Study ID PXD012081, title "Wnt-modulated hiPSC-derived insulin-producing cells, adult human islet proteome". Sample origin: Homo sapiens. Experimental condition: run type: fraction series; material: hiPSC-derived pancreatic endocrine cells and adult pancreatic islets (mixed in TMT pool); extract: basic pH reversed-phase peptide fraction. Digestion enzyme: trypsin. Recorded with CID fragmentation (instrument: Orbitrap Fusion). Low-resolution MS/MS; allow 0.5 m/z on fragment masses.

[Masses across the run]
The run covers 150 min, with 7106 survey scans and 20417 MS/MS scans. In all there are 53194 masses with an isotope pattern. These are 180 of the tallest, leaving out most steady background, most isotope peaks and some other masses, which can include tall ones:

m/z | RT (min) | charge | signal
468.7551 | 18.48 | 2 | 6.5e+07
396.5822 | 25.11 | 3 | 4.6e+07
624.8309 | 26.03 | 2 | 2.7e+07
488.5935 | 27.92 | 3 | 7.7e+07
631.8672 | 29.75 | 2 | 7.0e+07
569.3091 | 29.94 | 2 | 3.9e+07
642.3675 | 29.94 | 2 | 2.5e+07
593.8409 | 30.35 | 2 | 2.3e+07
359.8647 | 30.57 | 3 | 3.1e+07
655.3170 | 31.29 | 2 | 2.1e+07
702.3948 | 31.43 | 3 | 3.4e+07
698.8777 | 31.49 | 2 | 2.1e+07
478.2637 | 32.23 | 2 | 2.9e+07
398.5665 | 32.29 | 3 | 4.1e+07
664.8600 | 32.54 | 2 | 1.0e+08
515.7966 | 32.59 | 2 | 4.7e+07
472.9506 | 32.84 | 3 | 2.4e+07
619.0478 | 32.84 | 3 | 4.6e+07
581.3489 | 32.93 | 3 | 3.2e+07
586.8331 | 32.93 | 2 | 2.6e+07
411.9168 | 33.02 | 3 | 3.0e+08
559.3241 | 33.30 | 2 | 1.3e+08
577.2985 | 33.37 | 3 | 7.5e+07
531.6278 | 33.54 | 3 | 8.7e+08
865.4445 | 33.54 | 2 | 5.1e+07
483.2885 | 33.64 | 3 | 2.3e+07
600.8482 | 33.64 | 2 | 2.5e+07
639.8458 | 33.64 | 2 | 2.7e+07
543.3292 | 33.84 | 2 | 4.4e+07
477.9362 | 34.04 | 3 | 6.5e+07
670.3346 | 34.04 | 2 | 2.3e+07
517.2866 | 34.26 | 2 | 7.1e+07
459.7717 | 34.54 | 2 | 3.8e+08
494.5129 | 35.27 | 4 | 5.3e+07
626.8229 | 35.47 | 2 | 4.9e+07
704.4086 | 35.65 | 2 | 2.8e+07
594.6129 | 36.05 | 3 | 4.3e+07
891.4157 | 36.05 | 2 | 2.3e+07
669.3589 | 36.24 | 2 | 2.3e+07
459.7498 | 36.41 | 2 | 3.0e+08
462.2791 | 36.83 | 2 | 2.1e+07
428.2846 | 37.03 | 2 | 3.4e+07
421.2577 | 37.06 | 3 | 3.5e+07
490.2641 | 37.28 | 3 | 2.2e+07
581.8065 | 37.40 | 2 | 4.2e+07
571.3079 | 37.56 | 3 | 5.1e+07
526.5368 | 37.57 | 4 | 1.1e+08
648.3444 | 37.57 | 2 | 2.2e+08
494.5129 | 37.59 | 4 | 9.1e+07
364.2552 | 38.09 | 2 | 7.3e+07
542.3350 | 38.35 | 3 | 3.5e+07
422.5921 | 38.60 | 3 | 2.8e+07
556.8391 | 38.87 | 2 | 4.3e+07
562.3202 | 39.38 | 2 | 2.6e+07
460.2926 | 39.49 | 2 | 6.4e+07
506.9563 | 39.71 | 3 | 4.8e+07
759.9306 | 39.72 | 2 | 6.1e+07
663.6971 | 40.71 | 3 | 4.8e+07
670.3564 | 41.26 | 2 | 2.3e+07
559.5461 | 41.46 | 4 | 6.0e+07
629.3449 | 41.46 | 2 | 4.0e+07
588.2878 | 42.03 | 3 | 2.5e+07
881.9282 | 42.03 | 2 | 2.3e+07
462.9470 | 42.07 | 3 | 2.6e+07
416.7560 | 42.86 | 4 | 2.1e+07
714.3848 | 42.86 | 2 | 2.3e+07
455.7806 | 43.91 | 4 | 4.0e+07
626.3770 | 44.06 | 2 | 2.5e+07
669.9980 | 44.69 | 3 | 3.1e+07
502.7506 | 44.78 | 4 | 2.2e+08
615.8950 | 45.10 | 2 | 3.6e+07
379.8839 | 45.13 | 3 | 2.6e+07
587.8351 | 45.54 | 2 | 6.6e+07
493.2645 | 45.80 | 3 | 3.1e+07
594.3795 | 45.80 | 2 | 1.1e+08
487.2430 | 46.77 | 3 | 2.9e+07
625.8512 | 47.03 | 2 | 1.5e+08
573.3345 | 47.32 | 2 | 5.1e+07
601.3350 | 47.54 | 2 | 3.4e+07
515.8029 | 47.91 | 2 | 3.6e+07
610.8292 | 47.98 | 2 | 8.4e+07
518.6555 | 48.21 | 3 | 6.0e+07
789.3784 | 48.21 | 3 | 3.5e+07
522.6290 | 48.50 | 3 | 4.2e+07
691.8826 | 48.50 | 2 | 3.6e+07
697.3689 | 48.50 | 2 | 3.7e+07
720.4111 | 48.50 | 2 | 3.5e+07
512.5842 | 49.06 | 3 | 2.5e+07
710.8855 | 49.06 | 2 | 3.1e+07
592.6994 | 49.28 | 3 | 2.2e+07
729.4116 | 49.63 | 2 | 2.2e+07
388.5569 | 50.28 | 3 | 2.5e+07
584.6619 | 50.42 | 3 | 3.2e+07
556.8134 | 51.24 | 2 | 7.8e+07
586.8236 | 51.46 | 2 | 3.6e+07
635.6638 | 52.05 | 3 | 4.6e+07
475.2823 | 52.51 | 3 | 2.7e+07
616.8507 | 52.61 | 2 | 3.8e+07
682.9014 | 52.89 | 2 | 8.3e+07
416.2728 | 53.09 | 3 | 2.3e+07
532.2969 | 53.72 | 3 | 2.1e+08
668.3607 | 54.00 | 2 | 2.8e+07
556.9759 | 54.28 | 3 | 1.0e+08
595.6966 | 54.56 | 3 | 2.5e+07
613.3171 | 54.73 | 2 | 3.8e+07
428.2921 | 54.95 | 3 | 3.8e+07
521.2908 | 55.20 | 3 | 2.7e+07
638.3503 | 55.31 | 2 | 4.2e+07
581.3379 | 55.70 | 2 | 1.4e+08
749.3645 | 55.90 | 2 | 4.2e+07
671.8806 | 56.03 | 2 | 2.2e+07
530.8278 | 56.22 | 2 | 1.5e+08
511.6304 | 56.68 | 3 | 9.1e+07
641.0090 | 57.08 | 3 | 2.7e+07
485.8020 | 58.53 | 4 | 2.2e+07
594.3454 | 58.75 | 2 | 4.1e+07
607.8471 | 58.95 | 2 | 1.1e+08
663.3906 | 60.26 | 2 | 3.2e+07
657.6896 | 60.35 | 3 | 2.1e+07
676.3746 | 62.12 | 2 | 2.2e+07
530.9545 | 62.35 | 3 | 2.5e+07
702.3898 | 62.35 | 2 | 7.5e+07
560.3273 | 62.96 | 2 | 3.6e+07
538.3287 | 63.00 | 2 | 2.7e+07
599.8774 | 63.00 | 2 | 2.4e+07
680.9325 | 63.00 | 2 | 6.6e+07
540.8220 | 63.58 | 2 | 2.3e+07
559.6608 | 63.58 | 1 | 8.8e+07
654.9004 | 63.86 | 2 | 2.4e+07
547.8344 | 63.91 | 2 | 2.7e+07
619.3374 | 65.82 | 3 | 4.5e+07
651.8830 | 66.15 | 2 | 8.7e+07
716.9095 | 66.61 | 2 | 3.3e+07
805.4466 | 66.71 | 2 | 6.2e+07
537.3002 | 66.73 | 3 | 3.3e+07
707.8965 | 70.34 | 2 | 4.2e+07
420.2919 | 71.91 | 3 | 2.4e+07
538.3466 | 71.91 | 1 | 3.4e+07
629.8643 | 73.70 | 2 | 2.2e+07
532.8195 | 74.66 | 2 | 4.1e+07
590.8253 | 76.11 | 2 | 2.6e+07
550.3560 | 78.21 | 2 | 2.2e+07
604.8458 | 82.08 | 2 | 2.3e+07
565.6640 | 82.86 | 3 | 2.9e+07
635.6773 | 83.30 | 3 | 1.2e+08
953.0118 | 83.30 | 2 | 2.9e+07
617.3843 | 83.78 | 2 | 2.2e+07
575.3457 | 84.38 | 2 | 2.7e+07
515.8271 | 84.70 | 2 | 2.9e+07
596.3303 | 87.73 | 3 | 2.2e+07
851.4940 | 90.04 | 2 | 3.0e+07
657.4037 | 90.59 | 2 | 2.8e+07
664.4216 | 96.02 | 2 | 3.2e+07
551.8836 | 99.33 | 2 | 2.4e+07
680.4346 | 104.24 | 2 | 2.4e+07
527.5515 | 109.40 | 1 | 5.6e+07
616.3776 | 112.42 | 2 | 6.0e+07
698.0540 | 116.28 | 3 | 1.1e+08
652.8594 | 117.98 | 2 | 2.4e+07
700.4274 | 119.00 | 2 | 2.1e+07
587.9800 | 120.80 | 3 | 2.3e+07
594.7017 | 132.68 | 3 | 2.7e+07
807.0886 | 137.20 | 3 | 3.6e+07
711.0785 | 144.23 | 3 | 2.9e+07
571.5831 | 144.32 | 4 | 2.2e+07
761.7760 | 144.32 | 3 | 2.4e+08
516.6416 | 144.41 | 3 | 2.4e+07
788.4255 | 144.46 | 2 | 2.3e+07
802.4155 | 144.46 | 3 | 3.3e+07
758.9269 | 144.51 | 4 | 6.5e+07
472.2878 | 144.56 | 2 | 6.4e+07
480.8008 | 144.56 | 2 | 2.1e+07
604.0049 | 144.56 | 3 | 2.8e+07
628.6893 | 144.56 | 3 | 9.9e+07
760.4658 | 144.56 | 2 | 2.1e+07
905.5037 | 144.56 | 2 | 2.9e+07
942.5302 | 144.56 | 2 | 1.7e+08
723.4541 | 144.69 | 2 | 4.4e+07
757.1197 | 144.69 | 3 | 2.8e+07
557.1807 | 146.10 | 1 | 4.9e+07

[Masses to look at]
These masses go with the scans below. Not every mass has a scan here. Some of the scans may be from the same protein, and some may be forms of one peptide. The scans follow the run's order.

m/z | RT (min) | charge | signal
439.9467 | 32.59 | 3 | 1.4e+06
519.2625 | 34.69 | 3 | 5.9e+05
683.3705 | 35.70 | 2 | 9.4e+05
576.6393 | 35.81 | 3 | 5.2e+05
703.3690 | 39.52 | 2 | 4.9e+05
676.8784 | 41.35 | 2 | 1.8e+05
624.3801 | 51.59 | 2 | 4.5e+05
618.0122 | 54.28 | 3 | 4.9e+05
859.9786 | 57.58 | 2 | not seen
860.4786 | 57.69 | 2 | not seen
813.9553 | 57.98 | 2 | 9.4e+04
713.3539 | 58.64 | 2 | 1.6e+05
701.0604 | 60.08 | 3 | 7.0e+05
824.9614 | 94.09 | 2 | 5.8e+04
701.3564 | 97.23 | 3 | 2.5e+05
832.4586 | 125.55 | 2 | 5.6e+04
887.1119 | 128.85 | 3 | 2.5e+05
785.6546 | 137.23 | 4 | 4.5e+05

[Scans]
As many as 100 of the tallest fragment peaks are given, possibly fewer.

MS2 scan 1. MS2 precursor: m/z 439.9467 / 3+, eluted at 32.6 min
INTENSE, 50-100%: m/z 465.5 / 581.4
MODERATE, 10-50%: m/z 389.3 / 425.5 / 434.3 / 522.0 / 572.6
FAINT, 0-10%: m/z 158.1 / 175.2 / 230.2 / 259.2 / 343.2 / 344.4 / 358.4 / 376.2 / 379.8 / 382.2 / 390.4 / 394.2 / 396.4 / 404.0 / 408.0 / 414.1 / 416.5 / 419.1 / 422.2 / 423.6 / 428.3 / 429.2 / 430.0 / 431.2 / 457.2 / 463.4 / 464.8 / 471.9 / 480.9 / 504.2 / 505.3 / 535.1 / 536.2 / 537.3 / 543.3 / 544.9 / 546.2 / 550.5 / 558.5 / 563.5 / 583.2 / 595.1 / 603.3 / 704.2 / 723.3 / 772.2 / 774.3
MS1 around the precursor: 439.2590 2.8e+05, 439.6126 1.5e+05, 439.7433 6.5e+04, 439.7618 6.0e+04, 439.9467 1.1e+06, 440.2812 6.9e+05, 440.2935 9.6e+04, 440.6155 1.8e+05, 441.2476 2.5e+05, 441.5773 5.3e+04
Assignments:
mz,ion
175.2,y1 +R
389.3,y3 +LT
480.9,y6++ +K[TMT6plex]VD
408.0,b3++ +[TMT6plex]-QK[TMT6plex]V
465.5,b4++ +D
522.0,b5++ +L
572.6,b6++ +T
158.1,y1-NH3
434.3,precursor-H2O+++
390.4,y3 13C
Best candidate: [TMT6plex]-QK[TMT6plex]VDLTR
Confidence: secure
Other candidates: nothing close

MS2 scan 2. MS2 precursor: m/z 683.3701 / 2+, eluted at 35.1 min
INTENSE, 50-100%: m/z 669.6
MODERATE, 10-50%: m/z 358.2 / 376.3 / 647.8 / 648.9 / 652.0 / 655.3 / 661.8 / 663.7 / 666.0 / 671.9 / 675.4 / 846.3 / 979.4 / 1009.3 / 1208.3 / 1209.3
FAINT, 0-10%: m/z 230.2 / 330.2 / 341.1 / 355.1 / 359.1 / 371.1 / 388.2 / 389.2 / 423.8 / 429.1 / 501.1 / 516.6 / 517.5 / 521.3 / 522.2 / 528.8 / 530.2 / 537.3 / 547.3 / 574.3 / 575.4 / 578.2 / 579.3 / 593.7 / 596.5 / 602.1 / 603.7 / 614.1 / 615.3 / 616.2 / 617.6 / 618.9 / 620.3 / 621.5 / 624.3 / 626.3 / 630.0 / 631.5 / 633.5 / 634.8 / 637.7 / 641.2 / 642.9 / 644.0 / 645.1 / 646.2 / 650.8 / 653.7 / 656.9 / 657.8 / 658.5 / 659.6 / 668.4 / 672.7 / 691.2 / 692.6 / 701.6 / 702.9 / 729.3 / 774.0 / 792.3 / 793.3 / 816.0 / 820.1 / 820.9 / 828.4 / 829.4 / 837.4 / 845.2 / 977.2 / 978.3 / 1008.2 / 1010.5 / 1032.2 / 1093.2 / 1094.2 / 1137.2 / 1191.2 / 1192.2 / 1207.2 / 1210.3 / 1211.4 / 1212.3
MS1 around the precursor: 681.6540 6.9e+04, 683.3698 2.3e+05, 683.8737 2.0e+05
Assignments:
mz,ion
388.2,y3 +NVR
574.3,y5 +GE
675.4,y6 +T
358.2,b1 +[TMT6plex]-Q
521.3,b2 +Y
578.2,b3 +G
828.4,y8-NH3
330.2,a1
359.1,b1 13C
Best candidate: [TMT6plex]-QYGITGENVR
Confidence: probable
Other candidates: nothing close

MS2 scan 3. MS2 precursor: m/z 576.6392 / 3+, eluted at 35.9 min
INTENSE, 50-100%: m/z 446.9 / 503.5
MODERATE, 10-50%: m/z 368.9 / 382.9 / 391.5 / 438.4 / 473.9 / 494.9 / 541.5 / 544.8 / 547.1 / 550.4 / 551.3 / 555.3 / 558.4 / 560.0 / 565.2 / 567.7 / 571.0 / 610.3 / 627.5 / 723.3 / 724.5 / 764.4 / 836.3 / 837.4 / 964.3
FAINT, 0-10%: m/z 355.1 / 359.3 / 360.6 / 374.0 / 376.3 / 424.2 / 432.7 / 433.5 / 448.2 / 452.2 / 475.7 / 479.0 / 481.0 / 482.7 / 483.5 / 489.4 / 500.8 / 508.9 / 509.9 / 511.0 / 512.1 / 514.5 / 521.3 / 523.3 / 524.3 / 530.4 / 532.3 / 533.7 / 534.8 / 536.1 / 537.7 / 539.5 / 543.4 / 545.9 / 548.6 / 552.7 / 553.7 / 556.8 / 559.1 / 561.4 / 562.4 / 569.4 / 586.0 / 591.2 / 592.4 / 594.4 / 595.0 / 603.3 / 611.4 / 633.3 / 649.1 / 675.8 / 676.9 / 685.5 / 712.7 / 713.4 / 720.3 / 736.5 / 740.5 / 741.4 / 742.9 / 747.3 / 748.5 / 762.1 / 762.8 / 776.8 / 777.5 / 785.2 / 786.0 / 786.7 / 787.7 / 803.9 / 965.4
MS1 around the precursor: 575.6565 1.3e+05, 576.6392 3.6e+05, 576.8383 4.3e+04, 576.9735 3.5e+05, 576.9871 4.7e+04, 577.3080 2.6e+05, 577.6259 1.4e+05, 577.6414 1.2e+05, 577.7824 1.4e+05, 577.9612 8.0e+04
Assignments:
mz,ion
523.3,y4
610.3,y5 +S
723.3,y6 +I
836.3,y7 +L
764.4,b5
382.9,b5++
446.9,b6++ +Q
503.5,b7++ +L
560.0,b8++ +I
473.9,y8-H2O++
571.0,precursor-H2O+++
524.3,y4 13C
611.4,y5 13C
724.5,y6 13C
837.4,y7 13C
Best candidate: [TMT6plex]-EGPNHQLISYQGR
Confidence: secure
Other candidates: nothing close

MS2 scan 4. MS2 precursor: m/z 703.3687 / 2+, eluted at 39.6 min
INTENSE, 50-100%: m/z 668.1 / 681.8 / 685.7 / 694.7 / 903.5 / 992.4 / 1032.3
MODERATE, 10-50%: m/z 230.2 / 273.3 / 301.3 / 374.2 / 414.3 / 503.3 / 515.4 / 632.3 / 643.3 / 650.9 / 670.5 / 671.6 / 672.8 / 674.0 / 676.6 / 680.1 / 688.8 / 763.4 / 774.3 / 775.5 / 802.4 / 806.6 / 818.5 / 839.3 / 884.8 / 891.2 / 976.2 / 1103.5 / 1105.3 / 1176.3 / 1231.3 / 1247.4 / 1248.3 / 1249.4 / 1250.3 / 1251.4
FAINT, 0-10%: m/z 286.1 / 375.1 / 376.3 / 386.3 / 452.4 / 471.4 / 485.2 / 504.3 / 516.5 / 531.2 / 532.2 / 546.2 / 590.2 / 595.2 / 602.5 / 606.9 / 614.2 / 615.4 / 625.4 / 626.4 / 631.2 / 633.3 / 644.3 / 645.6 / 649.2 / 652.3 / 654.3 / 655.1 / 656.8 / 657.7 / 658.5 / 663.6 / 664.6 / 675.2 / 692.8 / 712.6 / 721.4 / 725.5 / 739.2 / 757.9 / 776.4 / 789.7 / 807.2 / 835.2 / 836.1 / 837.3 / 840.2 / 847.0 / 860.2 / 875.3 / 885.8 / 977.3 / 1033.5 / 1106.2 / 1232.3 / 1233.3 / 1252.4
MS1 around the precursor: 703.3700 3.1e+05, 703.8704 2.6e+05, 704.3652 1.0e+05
Assignments:
mz,ion
374.2,y3 +AQR
503.3,y4 +E
632.3,y5 +E
763.4,y6 +M
891.2,y7 +Q
992.4,y8 +T
1105.3,y9 +L
301.3,b1 +[TMT6plex]-A
414.3,b2 +L
515.4,b3 +T
643.3,b4 +Q
774.3,b5 +M
903.5,b6 +E
1032.3,b7 +E
1103.5,b8 +A
286.1,y2-NH3
485.2,y4-H2O
614.2,y5-H2O
625.4,b4-H2O
626.4,b4-NH3
273.3,a1
386.3,a2
615.4,a4
694.7,precursor-H2O++
375.1,y3 13C
504.3,y4 13C
516.5,b3 13C
633.3,y5 13C
644.3,b4 13C
775.5,b5 13C
1106.2,y9 13C
Best candidate: [TMT6plex]-ALTQMEEAQR
Confidence: secure
Other candidates: nothing close

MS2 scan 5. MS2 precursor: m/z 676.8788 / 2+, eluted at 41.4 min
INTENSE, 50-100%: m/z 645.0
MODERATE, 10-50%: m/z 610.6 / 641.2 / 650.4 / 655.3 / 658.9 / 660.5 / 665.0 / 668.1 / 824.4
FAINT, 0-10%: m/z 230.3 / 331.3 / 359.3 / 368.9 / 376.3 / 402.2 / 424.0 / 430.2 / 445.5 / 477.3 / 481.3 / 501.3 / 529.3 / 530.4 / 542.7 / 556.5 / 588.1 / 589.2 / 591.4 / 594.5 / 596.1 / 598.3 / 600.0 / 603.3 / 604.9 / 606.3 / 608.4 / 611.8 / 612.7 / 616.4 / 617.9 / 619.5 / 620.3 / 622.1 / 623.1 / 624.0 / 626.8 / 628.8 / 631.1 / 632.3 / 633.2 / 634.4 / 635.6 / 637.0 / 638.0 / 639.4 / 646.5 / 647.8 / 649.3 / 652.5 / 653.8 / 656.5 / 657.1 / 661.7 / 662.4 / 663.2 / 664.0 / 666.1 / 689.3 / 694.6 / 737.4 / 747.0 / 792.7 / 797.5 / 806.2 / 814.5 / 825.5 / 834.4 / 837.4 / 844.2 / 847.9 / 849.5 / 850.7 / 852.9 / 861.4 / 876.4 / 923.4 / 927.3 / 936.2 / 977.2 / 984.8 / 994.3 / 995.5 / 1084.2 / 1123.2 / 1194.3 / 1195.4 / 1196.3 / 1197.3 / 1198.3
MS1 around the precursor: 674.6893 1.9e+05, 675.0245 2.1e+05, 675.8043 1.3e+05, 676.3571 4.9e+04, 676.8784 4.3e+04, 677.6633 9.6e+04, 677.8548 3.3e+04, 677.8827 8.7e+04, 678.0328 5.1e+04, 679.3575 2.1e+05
Assignments:
mz,ion
376.3,y1 +K[TMT6plex]
477.3,y2 +T
606.3,y3 +E
737.4,y4 +M
824.4,y5 +S
430.2,b2 +[TMT6plex]-EA
529.3,b3 +V
876.4,b6 +SME
598.3,b4-H2O
331.3,a1
402.2,a2
501.3,a3
668.1,precursor-H2O++
530.4,b3 13C
825.5,y5 13C
Best candidate: [TMT6plex]-EAVSMETK[TMT6plex]
Confidence: secure
Other candidates: nothing close

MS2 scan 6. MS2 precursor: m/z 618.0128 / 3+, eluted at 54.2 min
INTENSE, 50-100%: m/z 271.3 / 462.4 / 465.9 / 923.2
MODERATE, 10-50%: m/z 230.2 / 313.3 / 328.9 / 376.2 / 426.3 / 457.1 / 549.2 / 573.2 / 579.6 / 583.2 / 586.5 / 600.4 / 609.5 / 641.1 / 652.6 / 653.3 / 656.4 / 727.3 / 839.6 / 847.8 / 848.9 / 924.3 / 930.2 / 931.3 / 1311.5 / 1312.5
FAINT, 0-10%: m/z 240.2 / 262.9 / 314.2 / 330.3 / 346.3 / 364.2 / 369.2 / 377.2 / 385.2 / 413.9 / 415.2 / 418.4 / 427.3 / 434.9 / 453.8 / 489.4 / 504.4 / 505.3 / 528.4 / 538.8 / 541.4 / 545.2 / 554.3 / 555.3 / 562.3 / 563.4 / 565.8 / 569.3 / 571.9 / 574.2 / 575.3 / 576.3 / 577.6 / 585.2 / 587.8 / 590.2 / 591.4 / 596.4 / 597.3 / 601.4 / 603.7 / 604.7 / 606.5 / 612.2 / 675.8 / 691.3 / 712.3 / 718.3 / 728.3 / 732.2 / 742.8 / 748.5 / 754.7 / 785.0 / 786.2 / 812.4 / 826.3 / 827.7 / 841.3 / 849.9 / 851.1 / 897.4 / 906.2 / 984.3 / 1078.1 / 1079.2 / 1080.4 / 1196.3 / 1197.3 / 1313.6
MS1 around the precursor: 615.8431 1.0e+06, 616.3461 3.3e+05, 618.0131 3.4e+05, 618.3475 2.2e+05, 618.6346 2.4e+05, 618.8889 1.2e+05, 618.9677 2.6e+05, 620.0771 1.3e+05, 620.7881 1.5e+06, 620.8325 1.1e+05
Assignments:
mz,ion
271.3,y4++
434.9,y7++ +PDD
376.2,y10+++ +VAS
415.2,b2 +[TMT6plex]-GQ
528.4,b3 +I
727.3,b5 +QA
364.2,b5++
826.3,b6 +V
1311.5,b11
839.6,b14++ +PIR
313.3,y2-H2O or y8-H2O+++
328.9,y5++ or b4++
656.4,y5 or b4
612.2,precursor-H2O+++
728.3,b5 13C
1312.5,b11 13C
Best candidate: [TMT6plex]-GQIQAVASPDDPIRR
Confidence: secure
Other candidates: nothing close

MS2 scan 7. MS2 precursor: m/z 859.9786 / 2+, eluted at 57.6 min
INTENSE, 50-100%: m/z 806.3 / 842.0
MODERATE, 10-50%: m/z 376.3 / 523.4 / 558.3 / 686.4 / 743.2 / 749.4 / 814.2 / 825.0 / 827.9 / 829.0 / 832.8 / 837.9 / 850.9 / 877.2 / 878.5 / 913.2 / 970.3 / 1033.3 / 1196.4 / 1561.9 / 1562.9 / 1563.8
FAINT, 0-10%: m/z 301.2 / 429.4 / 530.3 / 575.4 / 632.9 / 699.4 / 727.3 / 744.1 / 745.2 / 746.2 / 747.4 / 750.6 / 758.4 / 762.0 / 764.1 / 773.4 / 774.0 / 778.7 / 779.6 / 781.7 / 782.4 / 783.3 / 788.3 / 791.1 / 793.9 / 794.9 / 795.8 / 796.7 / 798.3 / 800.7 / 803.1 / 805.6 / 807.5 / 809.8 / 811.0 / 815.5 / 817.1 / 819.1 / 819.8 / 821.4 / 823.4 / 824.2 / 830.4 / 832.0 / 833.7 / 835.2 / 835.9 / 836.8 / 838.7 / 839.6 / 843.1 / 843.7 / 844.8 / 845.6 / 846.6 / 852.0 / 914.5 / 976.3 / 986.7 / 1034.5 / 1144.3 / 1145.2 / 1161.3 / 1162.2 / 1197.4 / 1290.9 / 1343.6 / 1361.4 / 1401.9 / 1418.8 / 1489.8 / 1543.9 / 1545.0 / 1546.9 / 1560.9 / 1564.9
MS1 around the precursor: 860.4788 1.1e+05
Assignments:
mz,ion
376.3,y1 +K[TMT6plex]
523.4,y2 +F
749.4,y4 +PE
806.3,y5 +G
877.2,y6 +A
976.3,y7 +V
1033.3,y8 +G
301.2,b1 +[TMT6plex]-A
558.3,b3 +QE
686.4,b4 +Q
743.2,b5 +G
842.0,b6 +V
913.2,b7 +A
970.3,b8 +G
1196.4,b10 +PE
1343.6,b11 +F
788.3,y5-H2O
824.2,b6-H2O
530.3,a3
814.2,a6
850.9,precursor-H2O++
744.1,b5 13C
750.6,y4 13C
807.5,y5 13C
843.1,b6 13C
1034.5,y8 13C
1197.4,b10 13C
Best candidate: [TMT6plex]-AQEQGVAGPEFK[TMT6plex]
Confidence: secure
Other candidates: nothing close

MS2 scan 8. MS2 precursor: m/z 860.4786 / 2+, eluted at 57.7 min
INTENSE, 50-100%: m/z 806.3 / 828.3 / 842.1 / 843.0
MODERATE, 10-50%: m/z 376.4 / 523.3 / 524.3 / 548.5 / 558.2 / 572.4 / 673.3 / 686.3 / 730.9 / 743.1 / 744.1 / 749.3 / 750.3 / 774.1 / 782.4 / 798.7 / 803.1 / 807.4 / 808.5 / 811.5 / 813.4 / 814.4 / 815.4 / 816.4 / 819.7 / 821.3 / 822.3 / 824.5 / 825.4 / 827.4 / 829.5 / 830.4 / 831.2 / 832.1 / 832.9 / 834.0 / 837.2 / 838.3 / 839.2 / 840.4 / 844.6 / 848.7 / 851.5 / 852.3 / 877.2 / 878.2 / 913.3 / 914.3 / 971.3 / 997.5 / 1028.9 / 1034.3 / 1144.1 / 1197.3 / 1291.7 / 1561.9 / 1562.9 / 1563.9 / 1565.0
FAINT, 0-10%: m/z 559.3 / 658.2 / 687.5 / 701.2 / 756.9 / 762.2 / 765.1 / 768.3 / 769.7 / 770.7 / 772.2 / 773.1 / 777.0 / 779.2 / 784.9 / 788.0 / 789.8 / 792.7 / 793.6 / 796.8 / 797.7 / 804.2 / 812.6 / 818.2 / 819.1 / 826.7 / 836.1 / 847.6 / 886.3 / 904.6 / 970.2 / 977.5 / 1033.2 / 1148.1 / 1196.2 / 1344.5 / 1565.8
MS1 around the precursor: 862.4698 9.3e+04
Assignments:
mz,ion
523.3,y2 +FK[TMT6plex]
749.3,y4 +PE
806.3,y5 +G
877.2,y6 +A
1033.2,y8 +GV
558.2,b3 +[TMT6plex]-AQE
686.3,b4 +Q
743.1,b5 +G
842.1,b6 +V
913.3,b7 +A
970.2,b8 +G
1196.2,b10 +PE
658.2,a4
559.3,b3 13C
807.4,y5 13C
914.3,b7 13C
Best candidate: [TMT6plex]-AQEQGVAGPEFK[TMT6plex] as its M+1 isotope
Confidence: probable
Other candidates: nothing close

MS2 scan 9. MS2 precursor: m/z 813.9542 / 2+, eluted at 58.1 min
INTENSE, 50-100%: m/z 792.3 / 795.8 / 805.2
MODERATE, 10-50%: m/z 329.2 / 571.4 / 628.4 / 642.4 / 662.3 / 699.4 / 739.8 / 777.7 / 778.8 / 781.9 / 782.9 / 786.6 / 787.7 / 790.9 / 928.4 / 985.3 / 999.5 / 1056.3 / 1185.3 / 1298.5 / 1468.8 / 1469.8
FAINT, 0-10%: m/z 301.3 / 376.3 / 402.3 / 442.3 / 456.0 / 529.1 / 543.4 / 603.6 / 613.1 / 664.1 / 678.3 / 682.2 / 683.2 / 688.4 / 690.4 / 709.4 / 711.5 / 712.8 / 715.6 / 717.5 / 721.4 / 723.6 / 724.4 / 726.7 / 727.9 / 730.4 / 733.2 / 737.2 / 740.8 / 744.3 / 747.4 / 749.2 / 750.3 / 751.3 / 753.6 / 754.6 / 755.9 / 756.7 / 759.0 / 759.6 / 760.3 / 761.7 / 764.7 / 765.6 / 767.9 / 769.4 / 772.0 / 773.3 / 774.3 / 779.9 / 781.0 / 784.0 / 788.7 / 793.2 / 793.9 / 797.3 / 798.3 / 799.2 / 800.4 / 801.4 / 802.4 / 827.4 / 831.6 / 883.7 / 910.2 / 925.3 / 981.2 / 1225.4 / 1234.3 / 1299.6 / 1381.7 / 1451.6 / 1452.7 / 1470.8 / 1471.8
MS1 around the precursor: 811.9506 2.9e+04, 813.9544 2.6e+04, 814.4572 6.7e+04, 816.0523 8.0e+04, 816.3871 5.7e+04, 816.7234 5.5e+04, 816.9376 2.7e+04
Assignments:
mz,ion
402.3,y4
628.4,y6 +PE
827.4,y8 +QA
985.3,y10 +GT
1056.3,y11 +A
1185.3,y12 +E
1298.5,y13 +L
329.2,b1 +[TMT6plex]-V
442.3,b2 +L
571.4,b3 +E
642.4,b4 +A
999.5,b8
1381.7,b12
1452.7,b13 +A
301.3,a1
543.4,a3
699.4,b5 or y7
928.4,y9 or b7
805.2,precursor-H2O++
1299.6,y13 13C
Best candidate: [TMT6plex]-VLEAGTQAPEGVAR
Confidence: secure
Other candidates: nothing close

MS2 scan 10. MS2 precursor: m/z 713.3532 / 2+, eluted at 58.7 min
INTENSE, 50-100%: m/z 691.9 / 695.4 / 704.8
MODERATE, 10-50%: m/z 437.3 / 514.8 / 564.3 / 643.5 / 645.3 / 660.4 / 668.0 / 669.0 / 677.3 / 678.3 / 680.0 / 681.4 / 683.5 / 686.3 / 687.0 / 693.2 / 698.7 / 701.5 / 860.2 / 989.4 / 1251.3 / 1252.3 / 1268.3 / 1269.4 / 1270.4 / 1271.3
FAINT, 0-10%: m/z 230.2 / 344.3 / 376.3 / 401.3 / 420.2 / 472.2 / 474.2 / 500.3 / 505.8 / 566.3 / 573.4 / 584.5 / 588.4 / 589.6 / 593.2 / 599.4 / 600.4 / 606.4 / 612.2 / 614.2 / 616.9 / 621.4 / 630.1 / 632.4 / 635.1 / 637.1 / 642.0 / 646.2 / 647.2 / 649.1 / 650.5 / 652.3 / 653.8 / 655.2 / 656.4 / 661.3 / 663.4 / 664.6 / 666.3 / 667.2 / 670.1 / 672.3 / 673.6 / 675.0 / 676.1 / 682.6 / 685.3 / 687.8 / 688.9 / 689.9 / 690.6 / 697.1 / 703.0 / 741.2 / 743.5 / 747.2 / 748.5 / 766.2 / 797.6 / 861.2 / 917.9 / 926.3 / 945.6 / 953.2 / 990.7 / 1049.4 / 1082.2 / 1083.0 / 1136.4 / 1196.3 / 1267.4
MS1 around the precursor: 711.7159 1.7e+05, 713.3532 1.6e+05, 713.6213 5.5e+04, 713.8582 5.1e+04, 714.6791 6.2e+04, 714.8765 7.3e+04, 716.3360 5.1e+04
Assignments:
mz,ion
437.3,y3 +FDR
566.3,y4 +E
766.2,y6 +SL
926.3,y7 +C[Carbamidomethyl]
344.3,b1 +[TMT6plex]-N
401.3,b2 +G
500.3,b3 +V
660.4,b4 +C[Carbamidomethyl]
747.2,b5 +S
860.2,b6 +L
989.4,b7 +E
1136.4,b8 +F
1251.3,b9 +D
420.2,y3-NH3
472.2,a3
632.4,a4
861.2,b6 13C
1252.3,b9 13C
Best candidate: [TMT6plex]-NGVC[Carbamidomethyl]SLEFDR
Confidence: secure
Other candidates: nothing close

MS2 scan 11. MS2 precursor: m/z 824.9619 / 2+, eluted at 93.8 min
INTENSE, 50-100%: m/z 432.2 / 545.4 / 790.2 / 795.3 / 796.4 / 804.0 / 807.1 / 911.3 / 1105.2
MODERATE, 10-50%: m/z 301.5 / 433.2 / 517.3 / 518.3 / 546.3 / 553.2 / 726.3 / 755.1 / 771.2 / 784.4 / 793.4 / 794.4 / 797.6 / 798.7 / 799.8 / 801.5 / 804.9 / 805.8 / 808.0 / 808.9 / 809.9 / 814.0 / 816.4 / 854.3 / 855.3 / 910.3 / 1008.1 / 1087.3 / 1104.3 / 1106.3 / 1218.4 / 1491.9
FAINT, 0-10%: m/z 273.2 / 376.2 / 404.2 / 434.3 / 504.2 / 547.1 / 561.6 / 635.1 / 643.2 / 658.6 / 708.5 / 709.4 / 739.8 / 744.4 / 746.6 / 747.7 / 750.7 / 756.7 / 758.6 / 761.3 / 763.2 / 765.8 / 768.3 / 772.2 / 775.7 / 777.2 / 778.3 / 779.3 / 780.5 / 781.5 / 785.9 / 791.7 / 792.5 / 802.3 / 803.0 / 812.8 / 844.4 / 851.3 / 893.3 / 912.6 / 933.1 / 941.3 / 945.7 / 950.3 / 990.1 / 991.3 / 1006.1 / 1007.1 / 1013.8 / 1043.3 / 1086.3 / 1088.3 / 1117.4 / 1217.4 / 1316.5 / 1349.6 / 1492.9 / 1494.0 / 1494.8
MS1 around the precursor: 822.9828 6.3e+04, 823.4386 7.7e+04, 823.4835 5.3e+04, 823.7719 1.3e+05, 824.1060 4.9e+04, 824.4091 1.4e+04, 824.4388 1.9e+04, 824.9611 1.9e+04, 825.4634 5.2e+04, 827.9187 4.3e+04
Assignments:
mz,ion
376.2,y1 +K[TMT6plex]
708.5,y4 +FQG
795.3,y5 +S
910.3,y6 +N[Deamidated]
504.2,y7++ +P
1104.3,y8 +P
553.2,y8++
432.2,b2 +[TMT6plex]-AM
545.4,b3 +L
854.3,b6 +PPN[Deamidated]
941.3,b7 +S
777.2,y5-H2O
893.3,y6-NH3
273.2,a1
404.2,a2
517.3,a3
546.3,b3 13C
Best candidate: [TMT6plex]-AMLPPN[Deamidated]SFQGK[TMT6plex]
Confidence: secure
Other candidates: nothing close

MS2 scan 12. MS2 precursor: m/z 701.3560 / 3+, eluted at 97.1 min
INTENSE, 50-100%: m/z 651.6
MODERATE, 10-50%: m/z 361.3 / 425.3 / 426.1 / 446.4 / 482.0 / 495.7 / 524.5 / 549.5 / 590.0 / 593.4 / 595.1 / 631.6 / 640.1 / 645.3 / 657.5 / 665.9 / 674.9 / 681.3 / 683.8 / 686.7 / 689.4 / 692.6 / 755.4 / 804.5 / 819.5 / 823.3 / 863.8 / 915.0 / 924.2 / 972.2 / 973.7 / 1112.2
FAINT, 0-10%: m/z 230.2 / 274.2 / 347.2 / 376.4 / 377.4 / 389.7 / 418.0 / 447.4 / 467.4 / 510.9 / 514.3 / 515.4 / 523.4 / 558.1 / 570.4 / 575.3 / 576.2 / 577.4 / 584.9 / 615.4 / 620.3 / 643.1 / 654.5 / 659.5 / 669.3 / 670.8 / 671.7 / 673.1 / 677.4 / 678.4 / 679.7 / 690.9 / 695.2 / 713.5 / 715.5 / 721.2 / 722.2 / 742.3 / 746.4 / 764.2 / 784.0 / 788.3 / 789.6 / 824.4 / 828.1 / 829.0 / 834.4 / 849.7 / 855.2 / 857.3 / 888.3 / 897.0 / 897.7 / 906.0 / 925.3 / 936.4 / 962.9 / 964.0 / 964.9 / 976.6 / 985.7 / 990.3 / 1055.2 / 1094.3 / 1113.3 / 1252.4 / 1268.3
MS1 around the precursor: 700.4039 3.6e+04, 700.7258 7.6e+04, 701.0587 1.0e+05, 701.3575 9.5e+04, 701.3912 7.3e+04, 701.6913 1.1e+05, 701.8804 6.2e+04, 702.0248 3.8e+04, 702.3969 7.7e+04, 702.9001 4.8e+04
Assignments:
mz,ion
593.4,y5
722.2,y6 +E
823.3,y7 +T
924.2,y8 +T
1055.2,y9 +M
1112.2,y10 +G
1268.3,y12 +GV
804.5,y15++ +PEL
721.2,b4
361.3,b4++
834.4,b5 +L
418.0,b5++
446.4,b6++ +G
495.7,b7++ +V
524.5,b8++ +G
590.0,b9++ +M
640.1,b10++ +T
690.9,b11++ +T
755.4,b12++ +E
784.0,b13++ +G
857.3,b14++ +F
915.0,b15++ +D
863.8,y16-H2O++
575.3,b3-NH3 or y5-H2O
824.4,y7 13C
925.3,y8 13C
1113.3,y10 13C
Best candidate: [TMT6plex]-QHPELGVGMTTEGFDVR
Confidence: secure
Other candidates: nothing close

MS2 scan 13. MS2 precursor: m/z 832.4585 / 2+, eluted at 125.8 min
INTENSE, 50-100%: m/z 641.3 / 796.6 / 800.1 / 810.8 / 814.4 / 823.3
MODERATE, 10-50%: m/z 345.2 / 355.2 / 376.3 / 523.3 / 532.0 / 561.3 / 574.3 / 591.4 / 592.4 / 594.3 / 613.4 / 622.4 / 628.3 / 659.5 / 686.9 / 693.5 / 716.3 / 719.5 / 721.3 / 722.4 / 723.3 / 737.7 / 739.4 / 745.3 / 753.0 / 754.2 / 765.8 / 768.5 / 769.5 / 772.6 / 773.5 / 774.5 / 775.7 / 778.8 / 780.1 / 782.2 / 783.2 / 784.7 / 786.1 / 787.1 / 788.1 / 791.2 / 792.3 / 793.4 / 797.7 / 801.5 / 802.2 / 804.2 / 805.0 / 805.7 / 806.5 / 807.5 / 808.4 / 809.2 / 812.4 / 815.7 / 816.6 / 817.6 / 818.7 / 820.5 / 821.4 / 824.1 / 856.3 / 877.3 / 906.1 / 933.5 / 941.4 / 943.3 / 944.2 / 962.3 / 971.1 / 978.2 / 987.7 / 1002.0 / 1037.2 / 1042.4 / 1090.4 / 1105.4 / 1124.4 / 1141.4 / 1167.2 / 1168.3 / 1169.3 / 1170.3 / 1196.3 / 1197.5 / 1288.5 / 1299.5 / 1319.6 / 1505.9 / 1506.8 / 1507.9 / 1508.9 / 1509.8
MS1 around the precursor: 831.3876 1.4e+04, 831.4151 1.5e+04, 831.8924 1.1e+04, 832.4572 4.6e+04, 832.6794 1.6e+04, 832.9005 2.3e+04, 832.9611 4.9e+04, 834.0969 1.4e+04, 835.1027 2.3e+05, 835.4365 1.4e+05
Assignments:
mz,ion
376.3,y1 +K[TMT6plex]
523.3,y2 +F
622.4,y3 +V
693.5,y4 +A
856.3,y5 +Y
943.3,y6 +S
1090.4,y7 +F
1319.6,y9 +TQ
345.2,b1 +[TMT6plex]-D
574.3,b3 +TQ
721.3,b4 +F
808.4,b5 +S
1042.4,b7 +YA
1141.4,b8 +V
1288.5,b9 +F
1124.4,b8-NH3
823.3,precursor-H2O++
722.4,b4 13C
809.2,b5 13C
944.2,y6 13C
Best candidate: [TMT6plex]-DTQFSYAVFK[TMT6plex]
Confidence: secure
Other candidates: nothing close

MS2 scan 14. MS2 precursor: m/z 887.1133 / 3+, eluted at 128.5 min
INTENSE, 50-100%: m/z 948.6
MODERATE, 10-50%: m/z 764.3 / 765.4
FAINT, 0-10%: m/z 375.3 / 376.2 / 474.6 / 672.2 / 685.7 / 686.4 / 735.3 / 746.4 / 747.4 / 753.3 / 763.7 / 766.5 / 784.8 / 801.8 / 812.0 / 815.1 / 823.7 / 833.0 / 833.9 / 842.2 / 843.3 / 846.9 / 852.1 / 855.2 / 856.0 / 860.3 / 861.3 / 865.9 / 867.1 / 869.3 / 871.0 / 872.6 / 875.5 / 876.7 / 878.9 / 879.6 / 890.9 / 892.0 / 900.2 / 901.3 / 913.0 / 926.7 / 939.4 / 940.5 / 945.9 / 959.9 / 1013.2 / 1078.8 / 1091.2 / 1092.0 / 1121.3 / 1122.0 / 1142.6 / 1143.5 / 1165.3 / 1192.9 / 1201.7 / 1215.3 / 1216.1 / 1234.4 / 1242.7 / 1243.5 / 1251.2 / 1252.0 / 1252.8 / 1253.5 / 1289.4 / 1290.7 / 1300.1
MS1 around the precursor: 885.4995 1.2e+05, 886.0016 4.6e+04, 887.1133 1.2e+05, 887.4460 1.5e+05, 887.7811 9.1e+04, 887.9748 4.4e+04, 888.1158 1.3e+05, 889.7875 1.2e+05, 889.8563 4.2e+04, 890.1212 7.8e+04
Assignments:
mz,ion
764.3,y6
1289.4,y11
685.7,b10++
784.8,b12++ +PT
948.6,b15++ +PDD
1192.9,b19++
861.3,y7-H2O
939.4,b15-H2O++
765.4,y6 13C
Best candidate: [TMT6plex]-TFTSSFLNSRPTPDDPYEVTR
Confidence: secure
Other candidates: nothing close

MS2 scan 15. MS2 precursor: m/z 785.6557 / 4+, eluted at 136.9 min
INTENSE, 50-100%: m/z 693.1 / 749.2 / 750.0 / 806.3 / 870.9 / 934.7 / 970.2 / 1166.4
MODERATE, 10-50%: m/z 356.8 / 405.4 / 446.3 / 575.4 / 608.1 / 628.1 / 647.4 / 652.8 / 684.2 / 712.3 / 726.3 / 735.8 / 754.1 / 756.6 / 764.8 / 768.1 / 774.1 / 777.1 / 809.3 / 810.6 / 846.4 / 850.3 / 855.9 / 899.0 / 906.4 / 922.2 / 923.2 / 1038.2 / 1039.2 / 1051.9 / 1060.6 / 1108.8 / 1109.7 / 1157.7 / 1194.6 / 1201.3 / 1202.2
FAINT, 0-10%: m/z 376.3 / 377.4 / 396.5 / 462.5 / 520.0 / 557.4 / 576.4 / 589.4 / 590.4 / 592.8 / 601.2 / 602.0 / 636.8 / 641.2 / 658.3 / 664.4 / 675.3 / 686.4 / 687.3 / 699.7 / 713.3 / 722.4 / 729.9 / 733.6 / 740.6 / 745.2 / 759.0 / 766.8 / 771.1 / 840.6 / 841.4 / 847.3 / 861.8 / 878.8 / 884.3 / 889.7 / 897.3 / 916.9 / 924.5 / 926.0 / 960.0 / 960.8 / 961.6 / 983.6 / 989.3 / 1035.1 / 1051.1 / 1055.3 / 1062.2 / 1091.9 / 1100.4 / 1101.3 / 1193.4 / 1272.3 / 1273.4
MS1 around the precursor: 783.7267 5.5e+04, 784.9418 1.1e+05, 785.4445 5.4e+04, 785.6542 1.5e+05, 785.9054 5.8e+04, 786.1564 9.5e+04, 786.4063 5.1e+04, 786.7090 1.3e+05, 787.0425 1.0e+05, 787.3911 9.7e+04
Assignments:
mz,ion
446.3,y4
575.4,y5 +E
712.3,y6 +H
356.8,y6++
809.3,y7 +P
405.4,y7++
923.2,y8 +N
1038.2,y9 +D
1201.3,y10 +Y
601.2,y10++
878.8,y15++
664.4,b9++
693.1,b10++ +G
749.2,b11++ +L
806.3,b12++ +I
870.9,b13++ +E
934.7,b14++ +Q
970.2,b15++ +A
1051.9,b16++ +Y
1166.4,b18++ +DN
855.9,b20+++ +PH
899.0,b21+++ +E
576.4,y5 13C
713.3,y6 13C
1039.2,y9 13C
1202.2,y10 13C
Best candidate: [TMT6plex]-LNQSQREELGLIEQAYDNPHEALSR
Confidence: secure
Other candidates: nothing close

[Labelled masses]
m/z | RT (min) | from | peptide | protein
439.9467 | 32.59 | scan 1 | [TMT6plex]-QK[TMT6plex]VDLTR | KIF2A (or a close relative)
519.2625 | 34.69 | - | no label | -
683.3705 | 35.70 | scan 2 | [TMT6plex]-QYGITGENVR | CDK5RAP3
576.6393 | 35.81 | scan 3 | [TMT6plex]-EGPNHQLISYQGR | SEMA3C
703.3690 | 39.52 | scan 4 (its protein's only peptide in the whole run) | [TMT6plex]-ALTQMEEAQR | ZWINT (rests on one peptide)
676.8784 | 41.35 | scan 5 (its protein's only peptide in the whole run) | [TMT6plex]-EAVSMETK[TMT6plex] | USP31 (rests on one peptide)
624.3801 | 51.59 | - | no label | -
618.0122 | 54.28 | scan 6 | [TMT6plex]-GQIQAVASPDDPIRR | TCP11L1
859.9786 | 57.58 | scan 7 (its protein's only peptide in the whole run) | [TMT6plex]-AQEQGVAGPEFK[TMT6plex] | KIF21B (rests on one peptide)
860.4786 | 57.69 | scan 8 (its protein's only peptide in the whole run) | [TMT6plex]-AQEQGVAGPEFK[TMT6plex] as its M+1 isotope | KIF21B (rests on one peptide)
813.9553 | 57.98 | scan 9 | [TMT6plex]-VLEAGTQAPEGVAR | CDK5RAP3
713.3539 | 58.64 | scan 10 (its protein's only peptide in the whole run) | [TMT6plex]-NGVC[Carbamidomethyl]SLEFDR | DNAAF10 (rests on one peptide)
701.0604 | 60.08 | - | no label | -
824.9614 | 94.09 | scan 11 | [TMT6plex]-AMLPPN[Deamidated]SFQGK[TMT6plex] | DECR1
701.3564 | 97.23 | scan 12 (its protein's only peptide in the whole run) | [TMT6plex]-QHPELGVGMTTEGFDVR | IFT70A (rests on one peptide)
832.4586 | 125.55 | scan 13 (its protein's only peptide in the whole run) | [TMT6plex]-DTQFSYAVFK[TMT6plex] | IGSF8 (rests on one peptide)
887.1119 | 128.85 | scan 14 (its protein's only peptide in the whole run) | [TMT6plex]-TFTSSFLNSRPTPDDPYEVTR | ACY3 (rests on one peptide)
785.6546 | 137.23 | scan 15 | [TMT6plex]-LNQSQREELGLIEQAYDNPHEALSR | PRPF8

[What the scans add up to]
- Scans 2 and 9: 2 peptides of CDK5 regulatory subunit-associated protein 3 (CDK5RAP3, Q96JB5). These scans cover residues 167-176 and 323-336 of its 506 residues.